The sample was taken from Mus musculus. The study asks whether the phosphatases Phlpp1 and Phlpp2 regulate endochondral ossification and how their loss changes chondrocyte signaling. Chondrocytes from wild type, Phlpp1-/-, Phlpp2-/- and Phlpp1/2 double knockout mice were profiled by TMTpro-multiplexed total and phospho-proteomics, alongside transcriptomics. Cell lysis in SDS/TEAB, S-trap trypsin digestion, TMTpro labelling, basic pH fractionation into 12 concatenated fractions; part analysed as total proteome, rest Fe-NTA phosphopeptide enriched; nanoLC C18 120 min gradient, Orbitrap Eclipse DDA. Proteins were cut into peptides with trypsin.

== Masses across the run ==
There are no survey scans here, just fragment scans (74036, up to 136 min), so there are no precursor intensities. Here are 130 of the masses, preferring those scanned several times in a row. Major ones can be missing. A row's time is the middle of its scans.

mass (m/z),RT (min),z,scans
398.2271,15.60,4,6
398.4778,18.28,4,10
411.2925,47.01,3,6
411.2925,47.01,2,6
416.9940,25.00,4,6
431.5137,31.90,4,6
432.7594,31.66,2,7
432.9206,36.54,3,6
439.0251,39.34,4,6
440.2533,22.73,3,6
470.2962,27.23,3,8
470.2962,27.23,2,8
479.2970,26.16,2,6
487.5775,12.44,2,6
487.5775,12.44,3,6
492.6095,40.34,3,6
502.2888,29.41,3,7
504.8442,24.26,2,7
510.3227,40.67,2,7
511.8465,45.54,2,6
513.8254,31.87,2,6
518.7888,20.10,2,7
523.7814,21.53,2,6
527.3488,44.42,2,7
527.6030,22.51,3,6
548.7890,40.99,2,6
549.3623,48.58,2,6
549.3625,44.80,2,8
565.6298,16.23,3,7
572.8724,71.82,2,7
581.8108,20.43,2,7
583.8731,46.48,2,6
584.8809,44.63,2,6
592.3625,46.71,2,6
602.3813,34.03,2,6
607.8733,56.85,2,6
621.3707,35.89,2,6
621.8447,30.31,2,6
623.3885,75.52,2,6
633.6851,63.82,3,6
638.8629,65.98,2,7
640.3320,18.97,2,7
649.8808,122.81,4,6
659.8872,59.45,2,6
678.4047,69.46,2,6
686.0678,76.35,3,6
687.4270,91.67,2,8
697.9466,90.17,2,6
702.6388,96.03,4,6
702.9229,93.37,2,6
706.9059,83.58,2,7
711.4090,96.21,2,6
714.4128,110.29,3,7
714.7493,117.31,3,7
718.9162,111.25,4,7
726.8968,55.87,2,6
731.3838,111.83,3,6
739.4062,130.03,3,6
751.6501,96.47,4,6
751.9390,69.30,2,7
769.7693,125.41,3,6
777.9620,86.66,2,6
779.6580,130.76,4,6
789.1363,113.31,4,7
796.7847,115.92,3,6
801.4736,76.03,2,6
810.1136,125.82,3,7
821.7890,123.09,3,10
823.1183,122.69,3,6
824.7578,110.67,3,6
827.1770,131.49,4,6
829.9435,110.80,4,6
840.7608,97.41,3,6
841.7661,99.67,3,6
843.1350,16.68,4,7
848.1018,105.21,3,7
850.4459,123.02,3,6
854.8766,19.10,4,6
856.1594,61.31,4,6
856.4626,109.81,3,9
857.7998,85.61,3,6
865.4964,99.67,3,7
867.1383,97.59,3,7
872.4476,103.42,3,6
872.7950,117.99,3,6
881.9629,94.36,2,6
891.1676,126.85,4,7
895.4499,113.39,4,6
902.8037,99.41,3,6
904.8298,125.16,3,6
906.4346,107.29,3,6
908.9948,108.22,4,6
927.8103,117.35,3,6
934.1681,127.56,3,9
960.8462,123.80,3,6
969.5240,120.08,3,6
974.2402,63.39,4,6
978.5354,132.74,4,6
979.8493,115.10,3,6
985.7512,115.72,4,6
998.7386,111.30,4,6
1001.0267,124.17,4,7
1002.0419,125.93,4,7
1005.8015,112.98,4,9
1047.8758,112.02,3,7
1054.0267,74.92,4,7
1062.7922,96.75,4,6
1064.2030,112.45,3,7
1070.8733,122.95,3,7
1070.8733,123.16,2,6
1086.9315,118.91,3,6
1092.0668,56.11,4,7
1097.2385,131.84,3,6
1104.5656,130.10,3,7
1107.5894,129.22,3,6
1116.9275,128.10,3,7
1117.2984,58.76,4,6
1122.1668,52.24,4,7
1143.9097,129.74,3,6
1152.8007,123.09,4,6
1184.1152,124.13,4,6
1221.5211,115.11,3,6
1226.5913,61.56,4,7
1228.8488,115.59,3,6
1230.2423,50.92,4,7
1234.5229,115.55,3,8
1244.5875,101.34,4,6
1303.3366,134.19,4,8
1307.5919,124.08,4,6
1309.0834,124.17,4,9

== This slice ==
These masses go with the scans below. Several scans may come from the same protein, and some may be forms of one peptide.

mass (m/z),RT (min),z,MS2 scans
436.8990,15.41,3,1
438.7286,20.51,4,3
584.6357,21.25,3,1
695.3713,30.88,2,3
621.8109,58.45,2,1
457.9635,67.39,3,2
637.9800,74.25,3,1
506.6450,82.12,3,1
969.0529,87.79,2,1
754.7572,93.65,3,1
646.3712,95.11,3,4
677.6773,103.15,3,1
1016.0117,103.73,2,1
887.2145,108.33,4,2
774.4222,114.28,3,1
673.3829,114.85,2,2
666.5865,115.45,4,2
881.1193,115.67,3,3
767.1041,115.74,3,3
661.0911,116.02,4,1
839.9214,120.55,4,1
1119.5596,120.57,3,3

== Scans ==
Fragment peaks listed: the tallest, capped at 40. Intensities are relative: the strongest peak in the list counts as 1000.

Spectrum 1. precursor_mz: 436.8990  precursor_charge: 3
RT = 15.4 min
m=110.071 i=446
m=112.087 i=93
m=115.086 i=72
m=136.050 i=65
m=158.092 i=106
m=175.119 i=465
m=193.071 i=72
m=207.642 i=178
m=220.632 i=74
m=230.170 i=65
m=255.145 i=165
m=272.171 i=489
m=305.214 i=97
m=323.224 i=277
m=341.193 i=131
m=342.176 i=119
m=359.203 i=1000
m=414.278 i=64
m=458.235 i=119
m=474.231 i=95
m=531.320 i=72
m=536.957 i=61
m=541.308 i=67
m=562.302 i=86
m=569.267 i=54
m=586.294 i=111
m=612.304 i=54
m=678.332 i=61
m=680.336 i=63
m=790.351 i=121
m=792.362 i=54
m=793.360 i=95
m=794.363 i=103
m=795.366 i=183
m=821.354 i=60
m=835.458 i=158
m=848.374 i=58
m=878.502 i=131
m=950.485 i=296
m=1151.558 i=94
Peak assignments: 175.119 -> y1, 359.203 -> y3, 474.231 -> y4, 848.374 -> y8, 835.458 -> b5, 950.485 -> b6, 158.092 -> y1-17, 341.193 -> y3-18, 342.176 -> y3-17, 531.320 -> b2-17, 112.087 -> Imm-R-17, 305.214 -> intact tag
Interpretation: [+304.2071]-RSATDDPSR [0.99]

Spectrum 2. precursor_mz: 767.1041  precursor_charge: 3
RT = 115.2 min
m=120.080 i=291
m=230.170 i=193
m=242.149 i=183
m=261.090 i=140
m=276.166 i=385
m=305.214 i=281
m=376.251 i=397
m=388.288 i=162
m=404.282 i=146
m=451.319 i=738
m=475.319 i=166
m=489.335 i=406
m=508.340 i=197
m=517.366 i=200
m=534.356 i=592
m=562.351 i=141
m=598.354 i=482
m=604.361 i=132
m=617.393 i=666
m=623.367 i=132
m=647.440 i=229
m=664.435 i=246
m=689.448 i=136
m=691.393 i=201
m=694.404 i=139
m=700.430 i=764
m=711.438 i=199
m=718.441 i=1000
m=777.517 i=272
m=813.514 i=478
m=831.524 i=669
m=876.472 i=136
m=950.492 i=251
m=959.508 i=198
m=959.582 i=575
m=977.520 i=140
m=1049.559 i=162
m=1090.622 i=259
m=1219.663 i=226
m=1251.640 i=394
Peak assignments: 451.319 -> y1, 598.354 -> y2, 711.438 -> y3, 376.251 -> b1, 489.335 -> b2, 617.393 -> b3, 718.441 -> b4, 831.524 -> b5, 959.582 -> b6, 1090.622 -> b7, 1219.663 -> b8, 534.356 -> y2-64, 647.440 -> y3-64, 700.430 -> b4-18, 813.514 -> b5-18, 242.149 -> int. IQ, 261.090 -> int. ME, 305.214 -> intact tag
Interpretation: [+304.2071]-AIQTLQMELQQIM[+15.9949]K[+304.2071] [0.99]
Likely co-fragmented peptide: [+304.2071]-GLSEGQTFQVAEFIVDTR (3+, m/z 767.74): 276.166 -> y2, 475.319 -> b2, 562.351 -> b3, 691.393 -> b4, 876.472 -> b6, 950.492 -> y8, 977.520 -> b7, 1049.559 -> y9

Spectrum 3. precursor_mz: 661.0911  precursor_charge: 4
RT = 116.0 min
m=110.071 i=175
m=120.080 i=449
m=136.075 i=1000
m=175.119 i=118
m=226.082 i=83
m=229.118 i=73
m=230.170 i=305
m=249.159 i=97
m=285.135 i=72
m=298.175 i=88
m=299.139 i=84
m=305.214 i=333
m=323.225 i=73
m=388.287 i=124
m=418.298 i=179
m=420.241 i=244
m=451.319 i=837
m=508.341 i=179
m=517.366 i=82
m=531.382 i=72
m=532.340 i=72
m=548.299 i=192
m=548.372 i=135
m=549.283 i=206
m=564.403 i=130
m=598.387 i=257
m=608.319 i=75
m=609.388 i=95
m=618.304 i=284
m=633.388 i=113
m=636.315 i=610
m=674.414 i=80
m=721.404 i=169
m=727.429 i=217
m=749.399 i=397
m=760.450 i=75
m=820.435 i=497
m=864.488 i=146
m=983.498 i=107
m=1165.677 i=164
Peak assignments: 451.319 -> y1, 598.387 -> y2, 727.429 -> y3, 864.488 -> y4, 420.241 -> b1, 549.283 -> b2, 636.315 -> b3, 749.399 -> b4, 820.435 -> b5, 983.498 -> b6, 618.304 -> b3-18, 608.319 -> a3, 721.404 -> a4, 285.135 -> int. FH, 110.071 -> Imm-H, 120.080 -> Imm-F, 136.075 -> Imm-Y, 305.214 -> intact tag
Interpretation: [+304.2071]-DESLAYYIENQFHEFK[+304.2071] [0.99]

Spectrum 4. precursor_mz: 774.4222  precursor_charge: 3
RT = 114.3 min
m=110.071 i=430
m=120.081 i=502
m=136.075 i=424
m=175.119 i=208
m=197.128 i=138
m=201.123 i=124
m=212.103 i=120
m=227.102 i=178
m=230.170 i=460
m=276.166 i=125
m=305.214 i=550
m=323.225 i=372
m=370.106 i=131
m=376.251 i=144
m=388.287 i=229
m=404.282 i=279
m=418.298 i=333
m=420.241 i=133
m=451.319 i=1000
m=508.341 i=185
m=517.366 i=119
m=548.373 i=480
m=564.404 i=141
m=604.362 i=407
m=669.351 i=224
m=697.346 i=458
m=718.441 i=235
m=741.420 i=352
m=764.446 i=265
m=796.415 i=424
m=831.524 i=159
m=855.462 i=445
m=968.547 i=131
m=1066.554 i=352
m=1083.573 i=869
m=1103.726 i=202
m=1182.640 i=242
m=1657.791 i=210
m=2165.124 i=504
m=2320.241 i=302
Peak assignments: 451.319 -> y1, 508.341 -> y2, 404.282 -> b1, 517.366 -> b2, 120.081 -> Imm-F, 305.214 -> intact tag
Interpretation: [+304.2071]-VIFLEDDDIAAVADGK[+304.2071] and a sodium ion in place of a proton (+21.982 Da), position not fixed by the fragments [0.40]

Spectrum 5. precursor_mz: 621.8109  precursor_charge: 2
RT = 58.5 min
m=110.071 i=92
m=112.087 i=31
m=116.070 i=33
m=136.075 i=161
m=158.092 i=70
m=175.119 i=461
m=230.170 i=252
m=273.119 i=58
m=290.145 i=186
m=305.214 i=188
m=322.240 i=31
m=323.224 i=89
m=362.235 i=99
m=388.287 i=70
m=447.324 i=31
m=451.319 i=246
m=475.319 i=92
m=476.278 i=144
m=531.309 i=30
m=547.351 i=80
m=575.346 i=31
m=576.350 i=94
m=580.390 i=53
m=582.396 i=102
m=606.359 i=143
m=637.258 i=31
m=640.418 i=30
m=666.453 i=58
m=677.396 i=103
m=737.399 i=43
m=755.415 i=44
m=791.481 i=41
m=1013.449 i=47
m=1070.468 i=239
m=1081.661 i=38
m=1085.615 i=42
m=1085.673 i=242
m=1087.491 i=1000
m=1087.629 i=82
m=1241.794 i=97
Peak assignments: 175.119 -> y1, 290.145 -> y2, 637.258 -> y5, 362.235 -> b1, 475.319 -> b2, 606.359 -> b3, 737.399 -> b4, 158.092 -> y1-17, 273.119 -> y2-17, 447.324 -> a2, 112.087 -> Imm-R-17, 305.214 -> intact tag
Interpretation: [+304.2071]-GLMMSEDR [0.99]

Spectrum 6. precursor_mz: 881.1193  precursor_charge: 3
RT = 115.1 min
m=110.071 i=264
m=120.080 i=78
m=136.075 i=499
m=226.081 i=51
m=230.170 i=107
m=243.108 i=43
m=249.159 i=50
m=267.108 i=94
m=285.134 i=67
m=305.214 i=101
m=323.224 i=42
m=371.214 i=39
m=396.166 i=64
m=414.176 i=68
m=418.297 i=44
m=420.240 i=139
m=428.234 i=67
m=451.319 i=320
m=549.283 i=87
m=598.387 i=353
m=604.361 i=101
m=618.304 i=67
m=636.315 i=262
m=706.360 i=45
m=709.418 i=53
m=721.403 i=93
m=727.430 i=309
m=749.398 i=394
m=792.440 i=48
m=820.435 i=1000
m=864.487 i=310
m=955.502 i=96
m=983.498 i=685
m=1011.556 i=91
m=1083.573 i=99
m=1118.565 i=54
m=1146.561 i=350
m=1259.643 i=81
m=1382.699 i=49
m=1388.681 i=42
The same neutral mass as scan 3, in a different charge state. The peaks in common include scan 3's b3, b4, b5, b6, y1, y2, y3 and y4.
Peak assignments: 451.319 -> y1, 598.387 -> y2, 727.430 -> y3, 864.487 -> y4, 1011.556 -> y5, 1382.699 -> y8, 420.240 -> b1, 549.283 -> b2, 636.315 -> b3, 749.398 -> b4, 820.435 -> b5, 983.498 -> b6, 1146.561 -> b7, 1259.643 -> b8, 1388.681 -> b9, 709.418 -> y3-18, 618.304 -> b3-18, 721.403 -> a4, 792.440 -> a5, 955.502 -> a6, 1118.565 -> a7, 243.108 -> int. NQ, 267.108 -> int. HE, 285.134 -> int. FH, 396.166 -> int. FHE-18, 414.176 -> int. FHE, 110.071 -> Imm-H, 120.080 -> Imm-F, 136.075 -> Imm-Y, 305.214 -> intact tag
Interpretation: [+304.2071]-DESLAYYIENQFHEFK[+304.2071] [0.99]

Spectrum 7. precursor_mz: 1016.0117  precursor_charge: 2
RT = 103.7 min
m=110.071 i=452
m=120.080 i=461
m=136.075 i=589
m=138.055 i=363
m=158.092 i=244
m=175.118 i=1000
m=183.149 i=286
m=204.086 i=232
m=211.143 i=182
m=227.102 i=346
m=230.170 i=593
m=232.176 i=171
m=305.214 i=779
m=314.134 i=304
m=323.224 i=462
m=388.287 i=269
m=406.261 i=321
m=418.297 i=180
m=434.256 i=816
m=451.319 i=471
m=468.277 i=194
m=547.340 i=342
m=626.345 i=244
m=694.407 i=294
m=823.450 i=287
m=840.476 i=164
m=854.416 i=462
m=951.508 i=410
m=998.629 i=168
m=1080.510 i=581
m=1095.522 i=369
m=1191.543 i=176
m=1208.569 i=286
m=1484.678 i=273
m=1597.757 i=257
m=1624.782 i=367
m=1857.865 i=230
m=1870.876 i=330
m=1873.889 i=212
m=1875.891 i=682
Peak assignments: 175.118 -> y1, 854.416 -> y7, 1080.510 -> y9, 1208.569 -> y10, 1484.678 -> y12, 1597.757 -> y13, 434.256 -> b1, 547.340 -> b2, 694.407 -> b3, 823.450 -> b4, 951.508 -> b5, 158.092 -> y1-17, 1191.543 -> y10-17, 406.261 -> a1, 227.102 -> int. PE, 314.134 -> int. PES, 120.080 -> Imm-F, 305.214 -> intact tag
Interpretation: [+304.2071]-EIFEQPESVFNTMR [0.99]

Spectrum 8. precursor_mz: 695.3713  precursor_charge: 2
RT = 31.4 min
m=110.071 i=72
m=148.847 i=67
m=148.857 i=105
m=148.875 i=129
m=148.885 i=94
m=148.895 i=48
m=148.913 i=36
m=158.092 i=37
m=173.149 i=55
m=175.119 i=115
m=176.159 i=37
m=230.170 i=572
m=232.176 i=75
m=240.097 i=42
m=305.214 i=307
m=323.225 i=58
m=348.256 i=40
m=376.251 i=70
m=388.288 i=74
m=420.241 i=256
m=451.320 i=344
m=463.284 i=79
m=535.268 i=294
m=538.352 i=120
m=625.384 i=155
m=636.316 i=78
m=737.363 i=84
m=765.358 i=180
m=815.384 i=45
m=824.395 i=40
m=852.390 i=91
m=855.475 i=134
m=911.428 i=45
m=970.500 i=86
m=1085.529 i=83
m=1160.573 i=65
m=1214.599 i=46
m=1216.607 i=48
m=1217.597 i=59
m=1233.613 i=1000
Peak assignments: 451.320 -> y1, 538.352 -> y2, 625.384 -> y3, 855.475 -> y5, 970.500 -> y6, 420.241 -> b1, 535.268 -> b2, 636.316 -> b3, 765.358 -> b4, 852.390 -> b5, 737.363 -> a4, 824.395 -> a5, 305.214 -> intact tag
Interpretation: [+304.2071]-DDTESSK[+304.2071] [0.99]

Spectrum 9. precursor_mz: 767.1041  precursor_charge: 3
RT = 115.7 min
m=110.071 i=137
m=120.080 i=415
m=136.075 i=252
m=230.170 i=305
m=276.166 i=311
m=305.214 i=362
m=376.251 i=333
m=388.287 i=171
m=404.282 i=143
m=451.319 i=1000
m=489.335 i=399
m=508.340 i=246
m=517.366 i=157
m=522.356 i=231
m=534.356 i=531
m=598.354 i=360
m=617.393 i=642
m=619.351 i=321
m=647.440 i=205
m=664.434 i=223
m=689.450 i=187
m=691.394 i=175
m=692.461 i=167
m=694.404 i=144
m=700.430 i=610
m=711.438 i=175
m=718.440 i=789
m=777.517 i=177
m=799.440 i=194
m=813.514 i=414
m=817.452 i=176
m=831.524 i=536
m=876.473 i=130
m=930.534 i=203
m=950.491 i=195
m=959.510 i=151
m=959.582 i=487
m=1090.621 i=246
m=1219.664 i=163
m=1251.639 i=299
Same precursor as scan 2. Shared peaks include that scan's b4, b5, b6, b7, b8, y1, y2 and y3.
Peak assignments: 451.319 -> y1, 598.354 -> y2, 711.438 -> y3, 376.251 -> b1, 489.335 -> b2, 617.393 -> b3, 718.440 -> b4, 831.524 -> b5, 959.582 -> b6, 1090.621 -> b7, 1219.664 -> b8, 534.356 -> y2-64, 647.440 -> y3-64, 700.430 -> b4-18, 813.514 -> b5-18, 305.214 -> intact tag
Interpretation: [+304.2071]-AIQTLQMELQQIM[+15.9949]K[+304.2071] [0.99]

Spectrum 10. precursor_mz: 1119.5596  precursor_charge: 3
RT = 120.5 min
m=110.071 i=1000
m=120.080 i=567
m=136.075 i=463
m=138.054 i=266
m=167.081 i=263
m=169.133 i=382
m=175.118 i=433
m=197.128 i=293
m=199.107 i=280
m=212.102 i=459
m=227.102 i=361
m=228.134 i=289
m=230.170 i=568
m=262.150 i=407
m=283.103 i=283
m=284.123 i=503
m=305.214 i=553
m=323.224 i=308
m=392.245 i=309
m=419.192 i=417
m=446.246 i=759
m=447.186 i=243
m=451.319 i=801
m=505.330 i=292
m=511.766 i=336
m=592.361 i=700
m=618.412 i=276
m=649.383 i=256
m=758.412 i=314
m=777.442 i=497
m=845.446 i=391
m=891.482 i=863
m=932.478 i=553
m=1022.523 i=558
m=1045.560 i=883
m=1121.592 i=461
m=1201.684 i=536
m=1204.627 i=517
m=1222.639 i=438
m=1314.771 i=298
Peak assignments: 392.245 -> b1, 592.361 -> b3, 649.383 -> b4, 777.442 -> b5, 891.482 -> b6, 1022.523 -> b7, 1121.592 -> b8, 1222.639 -> b9, 1204.627 -> b9-18, 284.123 -> int. PEG, 447.186 -> int. PEGY, 120.080 -> Imm-F, 136.075 -> Imm-Y, 305.214 -> intact tag
Interpretation: [+304.2071]-SSIGQNMVTIVQSNGNLDPVESPEGYVAF [0.90]

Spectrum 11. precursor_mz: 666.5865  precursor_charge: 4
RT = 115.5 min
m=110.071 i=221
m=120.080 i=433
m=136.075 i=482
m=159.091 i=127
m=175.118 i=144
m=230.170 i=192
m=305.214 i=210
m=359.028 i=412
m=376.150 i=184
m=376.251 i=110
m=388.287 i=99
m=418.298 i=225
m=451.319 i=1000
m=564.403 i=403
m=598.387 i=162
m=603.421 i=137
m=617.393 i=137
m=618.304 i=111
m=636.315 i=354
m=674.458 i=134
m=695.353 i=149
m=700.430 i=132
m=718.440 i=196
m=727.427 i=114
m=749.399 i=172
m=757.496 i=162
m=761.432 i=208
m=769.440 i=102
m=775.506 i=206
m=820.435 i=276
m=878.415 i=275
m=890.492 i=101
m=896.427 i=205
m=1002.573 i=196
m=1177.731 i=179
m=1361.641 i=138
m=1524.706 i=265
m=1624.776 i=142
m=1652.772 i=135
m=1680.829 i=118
Compared with scan 6, this peptide measures about 21.98 Da heavier. Shared peaks include scan 6's b3, b4, b5, y1, y2 and y3.
Peak assignments: 451.319 -> y1, 598.387 -> y2, 727.427 -> y3, 1680.829 -> y10, 636.315 -> b3, 749.399 -> b4, 820.435 -> b5, 1524.706 -> b10, 1652.772 -> b11, 618.304 -> b3-18, 1624.776 -> a11, 110.071 -> Imm-H, 120.080 -> Imm-F, 136.075 -> Imm-Y, 305.214 -> intact tag
Interpretation: [+304.2071]-DESLAYYIENQFHEFK[+304.2071] + a sodium ion in place of a proton (+21.982 Da) (site open) [0.90]

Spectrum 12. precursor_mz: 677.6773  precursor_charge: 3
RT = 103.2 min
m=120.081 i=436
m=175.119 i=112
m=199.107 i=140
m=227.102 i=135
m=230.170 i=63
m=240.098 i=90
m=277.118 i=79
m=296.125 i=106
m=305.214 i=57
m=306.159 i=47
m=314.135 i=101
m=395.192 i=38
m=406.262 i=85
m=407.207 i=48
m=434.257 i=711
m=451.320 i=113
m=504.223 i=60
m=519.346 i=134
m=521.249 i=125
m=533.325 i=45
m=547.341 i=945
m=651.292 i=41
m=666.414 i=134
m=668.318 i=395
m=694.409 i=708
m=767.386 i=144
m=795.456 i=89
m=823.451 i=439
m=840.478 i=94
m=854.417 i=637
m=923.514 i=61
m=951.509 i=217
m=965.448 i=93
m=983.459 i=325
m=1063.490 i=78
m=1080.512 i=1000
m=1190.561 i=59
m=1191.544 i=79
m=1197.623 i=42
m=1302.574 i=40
The same neutral mass as scan 7, at another charge. Shared peaks include that scan's b1, b2, b3, b4, b5, y1, y7 and y9.
Peak assignments: 175.119 -> y1, 306.159 -> y2, 407.207 -> y3, 521.249 -> y4, 668.318 -> y5, 767.386 -> y6, 854.417 -> y7, 983.459 -> y8, 1080.512 -> y9, 434.257 -> b1, 547.341 -> b2, 694.409 -> b3, 823.451 -> b4, 951.509 -> b5, 504.223 -> y4-17, 651.292 -> y5-17, 965.448 -> y8-18, 1063.490 -> y9-17, 1190.561 -> y10-18, 1191.544 -> y10-17, 406.262 -> a1, 519.346 -> a2, 666.414 -> a3, 795.456 -> a4, 923.514 -> a5, 199.107 -> int. PE-28, 227.102 -> int. PE, 277.118 -> int. FE, 296.125 -> int. PES-18, 314.135 -> int. PES, 120.081 -> Imm-F, 305.214 -> intact tag
Interpretation: [+304.2071]-EIFEQPESVFNTMR [0.99]

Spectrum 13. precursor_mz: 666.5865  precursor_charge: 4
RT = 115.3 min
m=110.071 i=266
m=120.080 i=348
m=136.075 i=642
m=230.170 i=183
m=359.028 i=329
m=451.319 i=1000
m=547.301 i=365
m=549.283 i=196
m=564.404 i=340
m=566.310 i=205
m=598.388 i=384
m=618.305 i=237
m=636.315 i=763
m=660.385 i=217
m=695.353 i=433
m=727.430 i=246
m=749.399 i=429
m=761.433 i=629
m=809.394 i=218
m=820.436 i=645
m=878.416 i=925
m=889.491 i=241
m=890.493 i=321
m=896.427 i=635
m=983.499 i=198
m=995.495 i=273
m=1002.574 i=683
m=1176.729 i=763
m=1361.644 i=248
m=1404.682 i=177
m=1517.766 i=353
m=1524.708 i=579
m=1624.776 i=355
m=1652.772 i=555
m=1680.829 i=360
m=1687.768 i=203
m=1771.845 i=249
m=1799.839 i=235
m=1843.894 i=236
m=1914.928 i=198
Same precursor as scan 11 and at about the same time. Recurring here: scan 11's b4, b5, b10, b11, y1, y2, y3 and y10.
Peak assignments: 451.319 -> y1, 598.388 -> y2, 727.430 -> y3, 1404.682 -> y8, 1517.766 -> y9, 1680.829 -> y10, 1843.894 -> y11, 1914.928 -> y12, 549.283 -> b2, 636.315 -> b3, 749.399 -> b4, 820.436 -> b5, 983.499 -> b6, 1524.708 -> b10, 1652.772 -> b11, 1799.839 -> b12, 618.305 -> b3-18, 1624.776 -> a11, 1771.845 -> a12, 110.071 -> Imm-H, 120.080 -> Imm-F, 136.075 -> Imm-Y
Interpretation: [+304.2071]-DESLAYYIENQFHEFK[+304.2071] plus a sodium ion in place of a proton (+21.982 Da), site not determined [0.90]

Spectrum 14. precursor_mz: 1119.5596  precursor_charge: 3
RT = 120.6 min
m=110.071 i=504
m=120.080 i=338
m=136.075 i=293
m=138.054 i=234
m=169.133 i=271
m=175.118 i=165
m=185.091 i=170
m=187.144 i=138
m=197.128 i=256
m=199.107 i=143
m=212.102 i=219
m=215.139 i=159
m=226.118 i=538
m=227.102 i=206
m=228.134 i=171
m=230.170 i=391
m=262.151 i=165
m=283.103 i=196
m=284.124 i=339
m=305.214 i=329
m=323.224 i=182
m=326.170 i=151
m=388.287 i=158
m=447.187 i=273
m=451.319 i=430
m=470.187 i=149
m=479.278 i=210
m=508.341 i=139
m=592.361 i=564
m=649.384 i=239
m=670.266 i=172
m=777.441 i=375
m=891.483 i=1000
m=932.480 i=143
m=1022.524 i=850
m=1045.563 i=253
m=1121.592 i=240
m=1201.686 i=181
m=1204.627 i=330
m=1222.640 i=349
The same precursor as scan 10 and at about the same time. Recurring here: that scan's b3, b4, b5, b6, b7, b8 and b9.
Peak assignments: 479.278 -> b2, 592.361 -> b3, 649.384 -> b4, 777.441 -> b5, 891.483 -> b6, 1022.524 -> b7, 1121.592 -> b8, 1222.640 -> b9, 1204.627 -> b9-18, 169.133 -> int. PV-28, 185.091 -> int. SP, 187.144 -> int. TI-28, 197.128 -> int. PV, 199.107 -> int. PE-28, 215.139 -> int. TI, 227.102 -> int. PE, 228.134 -> int. VQ, 284.124 -> int. PEG, 326.170 -> int. LDP, 447.187 -> int. PEGY, 120.080 -> Imm-F, 136.075 -> Imm-Y, 305.214 -> intact tag
Interpretation: [+304.2071]-SSIGQNMVTIVQSNGNLDPVESPEGYVAF [0.90]

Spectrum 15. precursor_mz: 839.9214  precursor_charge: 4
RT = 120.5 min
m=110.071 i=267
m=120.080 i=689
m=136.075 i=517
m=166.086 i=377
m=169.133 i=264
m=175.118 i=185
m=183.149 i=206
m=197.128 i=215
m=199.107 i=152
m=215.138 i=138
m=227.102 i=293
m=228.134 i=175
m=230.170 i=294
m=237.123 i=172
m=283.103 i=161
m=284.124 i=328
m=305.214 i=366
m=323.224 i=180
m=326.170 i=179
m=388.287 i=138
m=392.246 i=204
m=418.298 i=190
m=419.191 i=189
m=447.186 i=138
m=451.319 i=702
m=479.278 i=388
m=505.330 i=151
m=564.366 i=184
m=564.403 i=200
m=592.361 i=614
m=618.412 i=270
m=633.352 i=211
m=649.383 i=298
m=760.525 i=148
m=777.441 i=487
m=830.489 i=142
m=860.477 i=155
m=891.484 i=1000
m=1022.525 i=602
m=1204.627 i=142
The same neutral mass as scan 10, in a different charge state and at about the same time. The peaks in common include scan 10's b1, b3, b4, b5, b6 and b7.
Peak assignments: 166.086 -> y1, 237.123 -> y2, 392.246 -> b1, 479.278 -> b2, 592.361 -> b3, 649.383 -> b4, 777.441 -> b5, 891.484 -> b6, 1022.525 -> b7, 1204.627 -> b9-18, 564.366 -> a3, 169.133 -> int. PV-28, 197.128 -> int. PV, 199.107 -> int. PE-28, 215.138 -> int. TI, 227.102 -> int. PE, 228.134 -> int. VQ, 284.124 -> int. PEG, 326.170 -> int. LDP, 447.186 -> int. PEGY, 120.080 -> Imm-F, 136.075 -> Imm-Y, 305.214 -> intact tag
Interpretation: [+304.2071]-SSIGQNMVTIVQSNGNLDPVESPEGYVAF [0.90]

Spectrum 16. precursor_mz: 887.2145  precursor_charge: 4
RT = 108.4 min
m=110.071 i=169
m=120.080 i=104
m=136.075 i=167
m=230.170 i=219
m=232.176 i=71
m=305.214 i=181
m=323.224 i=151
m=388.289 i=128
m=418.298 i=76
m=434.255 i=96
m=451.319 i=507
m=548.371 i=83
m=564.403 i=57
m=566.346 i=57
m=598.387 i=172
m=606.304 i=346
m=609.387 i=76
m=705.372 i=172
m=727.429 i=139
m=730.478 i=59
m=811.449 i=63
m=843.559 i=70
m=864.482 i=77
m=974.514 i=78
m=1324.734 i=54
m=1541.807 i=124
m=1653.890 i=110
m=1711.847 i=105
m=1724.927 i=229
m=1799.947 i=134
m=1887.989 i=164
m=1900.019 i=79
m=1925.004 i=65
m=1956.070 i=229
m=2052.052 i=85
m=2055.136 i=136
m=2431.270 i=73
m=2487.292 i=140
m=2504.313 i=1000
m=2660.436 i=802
Against scan 6, this peptide measures about 904.49 Da heavier. The peaks in common include that scan's y1, y2, y3 and y4. Moved by the same mass: scan 6's b1 to 1324.734 (b7 here), b4 to 1653.890 (b10 here), b5 to 1724.927 (b11 here), b6 to 1887.989 (b12 here).
Peak assignments: 451.319 -> y1, 598.387 -> y2, 727.429 -> y3, 864.482 -> y4, 434.255 -> b1, 1324.734 -> b7, 1653.890 -> b10, 1724.927 -> b11, 1887.989 -> b12, 110.071 -> Imm-H, 120.080 -> Imm-F, 136.075 -> Imm-Y, 305.214 -> intact tag
Interpretation: [+304.2071]-EAGSQK[+304.2071]DESLAYYIENQFHEFK[+304.2071] [0.90]

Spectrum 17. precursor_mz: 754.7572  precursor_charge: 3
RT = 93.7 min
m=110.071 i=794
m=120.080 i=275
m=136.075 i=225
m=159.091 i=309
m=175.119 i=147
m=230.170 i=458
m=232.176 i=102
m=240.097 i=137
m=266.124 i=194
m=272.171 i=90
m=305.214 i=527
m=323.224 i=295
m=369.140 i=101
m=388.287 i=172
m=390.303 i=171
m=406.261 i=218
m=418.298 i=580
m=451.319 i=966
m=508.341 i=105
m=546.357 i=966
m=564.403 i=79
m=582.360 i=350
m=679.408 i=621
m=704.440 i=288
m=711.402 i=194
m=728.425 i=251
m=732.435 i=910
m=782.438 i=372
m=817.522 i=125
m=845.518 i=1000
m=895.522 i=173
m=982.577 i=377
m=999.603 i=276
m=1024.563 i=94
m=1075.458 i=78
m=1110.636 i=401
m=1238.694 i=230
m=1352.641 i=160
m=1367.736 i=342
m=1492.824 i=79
Peak assignments: 451.319 -> y1, 582.360 -> y2, 711.402 -> y3, 782.438 -> y4, 895.522 -> y5, 1024.563 -> y6, 418.298 -> b1, 546.357 -> b2, 732.435 -> b3, 845.518 -> b4, 982.577 -> b5, 1110.636 -> b6, 1238.694 -> b7, 1367.736 -> b8, 390.303 -> a1, 704.440 -> a3, 817.522 -> a4, 266.124 -> int. HQ, 110.071 -> Imm-H, 159.091 -> Imm-W, 305.214 -> intact tag
Interpretation: [+304.2071]-LQWLHQQELAEMK[+304.2071] [0.99]

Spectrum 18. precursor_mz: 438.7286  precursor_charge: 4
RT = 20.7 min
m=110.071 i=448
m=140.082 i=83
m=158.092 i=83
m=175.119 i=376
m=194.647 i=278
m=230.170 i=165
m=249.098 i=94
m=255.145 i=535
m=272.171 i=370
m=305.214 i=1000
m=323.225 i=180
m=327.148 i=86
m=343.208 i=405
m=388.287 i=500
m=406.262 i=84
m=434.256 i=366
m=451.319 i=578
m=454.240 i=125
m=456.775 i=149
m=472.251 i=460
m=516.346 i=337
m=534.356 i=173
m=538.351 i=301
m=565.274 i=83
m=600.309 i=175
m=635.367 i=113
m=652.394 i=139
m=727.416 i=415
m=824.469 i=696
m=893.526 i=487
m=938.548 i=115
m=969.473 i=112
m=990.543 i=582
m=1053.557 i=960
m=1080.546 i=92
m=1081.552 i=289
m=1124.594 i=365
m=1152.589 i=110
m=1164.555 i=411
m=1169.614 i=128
Peak assignments: 175.119 -> y1, 272.171 -> y2, 343.208 -> y3, 472.251 -> y4, 600.309 -> y5, 434.256 -> b1, 727.416 -> b3, 824.469 -> b4, 1081.552 -> b6, 1152.589 -> b7, 158.092 -> y1-17, 255.145 -> y2-17, 454.240 -> y4-18, 1164.555 -> y10-17, 406.262 -> a1, 1053.557 -> a6, 1124.594 -> a7, 110.071 -> Imm-H, 305.214 -> intact tag
Interpretation: [+304.2071]-EHRPPC[+57.0215]AQEAPR [0.99]

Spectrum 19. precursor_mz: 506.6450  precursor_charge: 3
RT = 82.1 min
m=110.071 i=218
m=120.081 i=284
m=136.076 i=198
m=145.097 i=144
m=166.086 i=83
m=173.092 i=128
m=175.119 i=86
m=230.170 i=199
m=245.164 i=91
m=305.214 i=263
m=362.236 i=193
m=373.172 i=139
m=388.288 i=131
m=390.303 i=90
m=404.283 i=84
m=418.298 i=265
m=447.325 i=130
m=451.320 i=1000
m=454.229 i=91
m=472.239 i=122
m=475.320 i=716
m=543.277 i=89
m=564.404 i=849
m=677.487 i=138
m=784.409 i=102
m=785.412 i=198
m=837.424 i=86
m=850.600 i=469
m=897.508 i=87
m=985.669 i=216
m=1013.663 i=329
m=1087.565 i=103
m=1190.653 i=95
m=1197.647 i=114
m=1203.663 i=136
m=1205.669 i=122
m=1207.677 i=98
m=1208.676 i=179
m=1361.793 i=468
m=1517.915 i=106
Peak assignments: 451.320 -> y1, 564.404 -> y2, 677.487 -> y3, 173.092 -> b2, 373.172 -> b4, 472.239 -> b5, 543.277 -> b6, 454.229 -> b5-18, 145.097 -> a2, 1517.915 -> parent, 305.214 -> intact tag
Interpretation: TAAEVAGQLIIK[+304.2071] [0.99]

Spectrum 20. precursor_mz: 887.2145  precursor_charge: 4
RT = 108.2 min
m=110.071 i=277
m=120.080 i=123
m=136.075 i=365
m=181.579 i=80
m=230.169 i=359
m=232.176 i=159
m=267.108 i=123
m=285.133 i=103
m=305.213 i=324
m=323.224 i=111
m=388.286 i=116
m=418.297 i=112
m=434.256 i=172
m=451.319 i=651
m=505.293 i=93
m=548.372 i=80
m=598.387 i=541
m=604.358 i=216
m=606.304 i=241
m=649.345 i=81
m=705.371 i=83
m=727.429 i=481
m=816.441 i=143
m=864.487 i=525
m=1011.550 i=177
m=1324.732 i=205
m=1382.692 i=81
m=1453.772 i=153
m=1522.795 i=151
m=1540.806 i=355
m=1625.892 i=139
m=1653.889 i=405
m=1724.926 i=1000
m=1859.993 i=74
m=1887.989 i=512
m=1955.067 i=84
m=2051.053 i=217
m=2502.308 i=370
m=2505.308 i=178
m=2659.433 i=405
Same precursor as scan 16 and at about the same time. Shared peaks include that scan's b7, b10, b11, b12, y1, y2, y3 and y4.
Peak assignments: 451.319 -> y1, 598.387 -> y2, 727.429 -> y3, 864.487 -> y4, 1011.550 -> y5, 1382.692 -> y8, 434.256 -> b1, 505.293 -> b2, 649.345 -> b4, 1324.732 -> b7, 1453.772 -> b8, 1540.806 -> b9, 1653.889 -> b10, 1724.926 -> b11, 1887.989 -> b12, 2051.053 -> b13, 1522.795 -> b9-18, 1625.892 -> a10, 1859.993 -> a12, 267.108 -> int. HE, 285.133 -> int. FH, 110.071 -> Imm-H, 120.080 -> Imm-F, 136.075 -> Imm-Y, 305.213 -> intact tag
Interpretation: [+304.2071]-EAGSQK[+304.2071]DESLAYYIENQFHEFK[+304.2071] [0.99]

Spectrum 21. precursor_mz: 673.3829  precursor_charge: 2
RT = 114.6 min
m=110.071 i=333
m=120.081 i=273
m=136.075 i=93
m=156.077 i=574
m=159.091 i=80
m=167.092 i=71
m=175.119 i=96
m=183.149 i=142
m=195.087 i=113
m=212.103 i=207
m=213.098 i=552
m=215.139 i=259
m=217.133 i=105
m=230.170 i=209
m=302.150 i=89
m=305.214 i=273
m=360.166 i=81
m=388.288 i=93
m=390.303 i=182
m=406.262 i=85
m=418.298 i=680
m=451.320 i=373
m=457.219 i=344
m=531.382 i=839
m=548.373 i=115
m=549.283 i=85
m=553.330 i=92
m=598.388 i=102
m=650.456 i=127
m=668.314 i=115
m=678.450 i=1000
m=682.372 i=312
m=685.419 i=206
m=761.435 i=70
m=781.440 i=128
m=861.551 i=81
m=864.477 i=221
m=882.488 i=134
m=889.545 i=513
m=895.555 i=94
Peak assignments: 156.077 -> y1, 213.098 -> y2, 360.166 -> y3, 457.219 -> y4, 668.314 -> y6, 418.298 -> b1, 531.382 -> b2, 678.450 -> b3, 889.545 -> b5, 195.087 -> y2-18, 390.303 -> a1, 650.456 -> a3, 861.551 -> a5, 212.103 -> int. PN, 302.150 -> int. PFG, 110.071 -> Imm-H, 120.081 -> Imm-F, 305.214 -> intact tag
Interpretation: [+304.2071]-LIFPNPFGH [0.99]

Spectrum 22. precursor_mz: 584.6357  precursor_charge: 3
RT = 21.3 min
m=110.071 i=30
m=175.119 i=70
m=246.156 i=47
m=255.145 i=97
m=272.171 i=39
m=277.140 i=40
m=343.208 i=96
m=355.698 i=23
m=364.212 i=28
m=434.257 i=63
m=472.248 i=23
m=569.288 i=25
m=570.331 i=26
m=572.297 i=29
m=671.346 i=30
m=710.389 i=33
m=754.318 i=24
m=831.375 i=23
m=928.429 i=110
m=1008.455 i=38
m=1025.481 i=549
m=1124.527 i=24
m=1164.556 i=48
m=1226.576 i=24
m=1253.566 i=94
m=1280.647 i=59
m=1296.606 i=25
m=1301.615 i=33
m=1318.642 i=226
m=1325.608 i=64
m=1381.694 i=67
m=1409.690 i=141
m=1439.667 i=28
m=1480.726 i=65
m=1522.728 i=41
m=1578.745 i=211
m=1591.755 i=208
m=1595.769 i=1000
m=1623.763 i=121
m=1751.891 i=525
Same neutral mass as scan 18, in a different charge state. The peaks in common include scan 18's b1, y1, y2, y3 and y4.
Peak assignments: 175.119 -> y1, 272.171 -> y2, 343.208 -> y3, 472.248 -> y4, 671.346 -> y6, 831.375 -> y7, 928.429 -> y8, 1025.481 -> y9, 1318.642 -> y11, 434.257 -> b1, 364.212 -> b3^2, 1280.647 -> b8, 1409.690 -> b9, 1480.726 -> b10, 255.145 -> y2-17, 1008.455 -> y9-17, 1164.556 -> y10-17, 1301.615 -> y11-17, 710.389 -> b3-17, 355.698 -> b3-17^2, 1381.694 -> a9, 1751.891 -> parent, 110.071 -> Imm-H
Interpretation: [+304.2071]-EHRPPC[+57.0215]AQEAPR [0.99]

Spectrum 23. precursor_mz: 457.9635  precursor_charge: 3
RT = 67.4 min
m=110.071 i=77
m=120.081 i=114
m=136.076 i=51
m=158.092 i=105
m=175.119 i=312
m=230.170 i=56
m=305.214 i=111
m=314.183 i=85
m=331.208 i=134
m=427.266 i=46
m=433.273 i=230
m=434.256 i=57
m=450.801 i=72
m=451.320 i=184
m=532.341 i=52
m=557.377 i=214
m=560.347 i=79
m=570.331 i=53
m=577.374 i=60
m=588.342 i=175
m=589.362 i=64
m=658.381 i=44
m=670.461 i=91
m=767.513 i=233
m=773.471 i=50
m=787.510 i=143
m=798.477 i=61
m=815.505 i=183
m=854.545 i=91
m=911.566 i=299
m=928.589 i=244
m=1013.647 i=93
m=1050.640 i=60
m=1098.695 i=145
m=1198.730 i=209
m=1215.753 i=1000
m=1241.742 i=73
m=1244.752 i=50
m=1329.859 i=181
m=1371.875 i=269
Peak assignments: 175.119 -> y1, 331.208 -> y3, 557.377 -> y5, 670.461 -> y6, 767.513 -> y7, 854.545 -> y8, 911.566 -> y9, 815.505 -> b5, 928.589 -> b6, 1098.695 -> b8, 158.092 -> y1-17, 314.183 -> y3-17, 427.266 -> y4-17, 588.342 -> b3-17, 798.477 -> b5-17, 577.374 -> a3, 787.510 -> a5, 1371.875 -> parent, 305.214 -> intact tag
Interpretation: [+304.2071]-RGSPLLIGVR [0.99]

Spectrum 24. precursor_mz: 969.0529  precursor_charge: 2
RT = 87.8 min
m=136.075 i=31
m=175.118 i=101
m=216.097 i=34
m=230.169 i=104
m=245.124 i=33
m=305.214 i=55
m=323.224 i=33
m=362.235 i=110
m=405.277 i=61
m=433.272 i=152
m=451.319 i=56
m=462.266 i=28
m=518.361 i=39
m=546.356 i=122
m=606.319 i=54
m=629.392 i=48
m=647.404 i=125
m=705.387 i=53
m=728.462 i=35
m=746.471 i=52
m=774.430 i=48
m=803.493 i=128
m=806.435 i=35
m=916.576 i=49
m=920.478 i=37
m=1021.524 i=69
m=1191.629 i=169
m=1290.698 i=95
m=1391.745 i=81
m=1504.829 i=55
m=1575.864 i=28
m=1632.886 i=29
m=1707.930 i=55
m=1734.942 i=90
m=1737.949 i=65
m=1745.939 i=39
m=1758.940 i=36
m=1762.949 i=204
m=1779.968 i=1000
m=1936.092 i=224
Peak assignments: 175.118 -> y1, 462.266 -> y4, 606.319 -> y6, 705.387 -> y7, 806.435 -> y8, 920.478 -> y9, 1021.524 -> y10, 1191.629 -> y12, 1290.698 -> y13, 1391.745 -> y14, 1504.829 -> y15, 1575.864 -> y16, 362.235 -> b1, 433.272 -> b2, 546.356 -> b3, 647.404 -> b4, 746.471 -> b5, 803.493 -> b6, 916.576 -> b7, 245.124 -> y2-17, 629.392 -> b4-18, 728.462 -> b5-18, 405.277 -> a2, 518.361 -> a3, 216.097 -> int. TN, 305.214 -> intact tag
Interpretation: [+304.2071]-GALTVGITNTVGSSISR [0.99]

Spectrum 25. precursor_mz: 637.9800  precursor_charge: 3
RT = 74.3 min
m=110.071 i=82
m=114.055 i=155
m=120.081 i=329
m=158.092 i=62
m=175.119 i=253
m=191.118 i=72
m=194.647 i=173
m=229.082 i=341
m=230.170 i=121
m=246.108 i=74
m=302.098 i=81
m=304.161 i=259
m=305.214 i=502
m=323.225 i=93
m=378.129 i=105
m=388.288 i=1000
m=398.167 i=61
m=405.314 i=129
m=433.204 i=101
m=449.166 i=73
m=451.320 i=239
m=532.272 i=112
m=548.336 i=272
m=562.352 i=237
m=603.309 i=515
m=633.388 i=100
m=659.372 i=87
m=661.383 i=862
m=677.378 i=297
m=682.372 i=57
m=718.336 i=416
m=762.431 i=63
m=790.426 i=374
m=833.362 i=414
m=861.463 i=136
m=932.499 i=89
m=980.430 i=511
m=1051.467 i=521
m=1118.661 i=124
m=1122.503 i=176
Peak assignments: 175.119 -> y1, 304.161 -> y2, 433.204 -> y3, 532.272 -> y4, 603.309 -> y5, 718.336 -> y6, 833.362 -> y7, 980.430 -> y8, 1051.467 -> y9, 1122.503 -> y10, 114.055 -> b1, 229.082 -> b2, 661.383 -> b3, 790.426 -> b4, 861.463 -> b5, 932.499 -> b6, 158.092 -> y1-17, 633.388 -> a3, 762.431 -> a4, 302.098 -> int. DDA, 378.129 -> int. FDD, 449.166 -> int. AFDD, 548.336 -> int. DK[+304.2071], 562.352 -> int. K[+304.2071]E, 659.372 -> int. DK[+304.2071]E-18, 677.378 -> int. DK[+304.2071]E, 120.081 -> Imm-F, 305.214 -> intact tag
Interpretation: [+42.0106]-ADK[+304.2071]EAAFDDAVEER [0.99]

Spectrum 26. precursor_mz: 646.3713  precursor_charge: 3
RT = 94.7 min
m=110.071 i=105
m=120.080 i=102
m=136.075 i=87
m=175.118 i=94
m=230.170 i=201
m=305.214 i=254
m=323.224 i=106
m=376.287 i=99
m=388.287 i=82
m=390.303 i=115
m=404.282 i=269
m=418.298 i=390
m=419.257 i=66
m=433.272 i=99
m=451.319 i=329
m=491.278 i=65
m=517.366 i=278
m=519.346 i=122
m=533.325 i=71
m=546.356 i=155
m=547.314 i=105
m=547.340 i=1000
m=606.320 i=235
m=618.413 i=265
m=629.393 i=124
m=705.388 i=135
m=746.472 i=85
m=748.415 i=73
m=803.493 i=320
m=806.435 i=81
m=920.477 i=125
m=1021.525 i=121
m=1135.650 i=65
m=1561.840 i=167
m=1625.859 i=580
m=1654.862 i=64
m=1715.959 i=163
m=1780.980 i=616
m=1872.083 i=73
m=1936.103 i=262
Same neutral mass as scan 24, in a different charge state, but 7 min later. The peaks in common include that scan's b5, b6, y1, y6, y7, y8, y9 and y10.
Peak assignments: 175.118 -> y1, 606.320 -> y6, 705.388 -> y7, 806.435 -> y8, 920.477 -> y9, 1021.525 -> y10, 433.272 -> b2, 546.356 -> b3, 746.472 -> b5, 803.493 -> b6, 629.393 -> b4-18, 305.214 -> intact tag
Interpretation: [+304.2071]-GALTVGITNTVGSSISR [0.99]

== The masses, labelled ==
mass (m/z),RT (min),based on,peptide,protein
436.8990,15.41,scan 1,[+304.2071]-RSATDDPSR,Gfpt2
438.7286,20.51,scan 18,[+304.2071]-EHRPPC[+57.0215]AQEAPR,Sqstm1
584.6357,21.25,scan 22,[+304.2071]-EHRPPC[+57.0215]AQEAPR,Sqstm1
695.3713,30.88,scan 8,[+304.2071]-DDTESSK[+304.2071],Gfpt2
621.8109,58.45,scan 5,[+304.2071]-GLMMSEDR,Gfpt2
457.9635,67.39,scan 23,[+304.2071]-RGSPLLIGVR,Gfpt2 (or a close relative)
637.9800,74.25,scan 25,[+42.0106]-ADK[+304.2071]EAAFDDAVEER,Rbbp4
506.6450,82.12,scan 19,TAAEVAGQLIIK[+304.2071],Tfrc
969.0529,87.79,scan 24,[+304.2071]-GALTVGITNTVGSSISR,Gfpt2 (or a close relative)
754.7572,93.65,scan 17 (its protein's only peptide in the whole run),[+304.2071]-LQWLHQQELAEMK[+304.2071],Zmynd8 (rests on one peptide)
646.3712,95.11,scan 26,[+304.2071]-GALTVGITNTVGSSISR,Gfpt2 (or a close relative)
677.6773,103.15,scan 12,[+304.2071]-EIFEQPESVFNTMR,Gfpt2
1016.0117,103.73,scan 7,[+304.2071]-EIFEQPESVFNTMR,Gfpt2
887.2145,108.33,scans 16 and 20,[+304.2071]-EAGSQK[+304.2071]DESLAYYIENQFHEFK[+304.2071],Tfrc
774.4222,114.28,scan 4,"[+304.2071]-VIFLEDDDIAAVADGK[+304.2071], carrying a sodium ion in place of a proton (+21.982 Da) at an undetermined site (only a guess)","Gfpt2, if the peptide is right"
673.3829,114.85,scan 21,[+304.2071]-LIFPNPFGH,Sqstm1
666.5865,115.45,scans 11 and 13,"[+304.2071]-DESLAYYIENQFHEFK[+304.2071] and a sodium ion in place of a proton (+21.982 Da), position not fixed by the fragments",Tfrc
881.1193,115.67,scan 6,[+304.2071]-DESLAYYIENQFHEFK[+304.2071],Tfrc
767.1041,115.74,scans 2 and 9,[+304.2071]-AIQTLQMELQQIM[+15.9949]K[+304.2071],Gfpt2
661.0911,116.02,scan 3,[+304.2071]-DESLAYYIENQFHEFK[+304.2071],Tfrc
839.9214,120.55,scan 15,[+304.2071]-SSIGQNMVTIVQSNGNLDPVESPEGYVAF,Tfrc
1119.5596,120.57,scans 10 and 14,[+304.2071]-SSIGQNMVTIVQSNGNLDPVESPEGYVAF,Tfrc

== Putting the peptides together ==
- Scans 1, 2, 5, 7, 8, 9, 12, 23, 24 and 26: 7 peptides of Glutamine--fructose-6-phosphate aminotransferase [isomerizing] 2 (Gfpt2, Q9Z2Z9). These scans cover residues 200-209, 297-319, 329-342, 441-457, 490-497 and 624-630 of its 682 residues. 2 of the peptides could also come from a close relative. Scan 4 may belong here too.
- Scans 3, 6, 10, 11, 13, 14, 15, 16, 19 and 20: 4 peptides of Transferrin receptor protein 1 (Tfrc, Q62351). These scans cover residues 158-179, 196-224 and 592-603 of its 763 residues.
- Scans 18, 21 and 22: 2 peptides of Sequestosome-1 (Sqstm1, Q64337). These scans cover residues 108-119 and 166-174 of its 442 residues.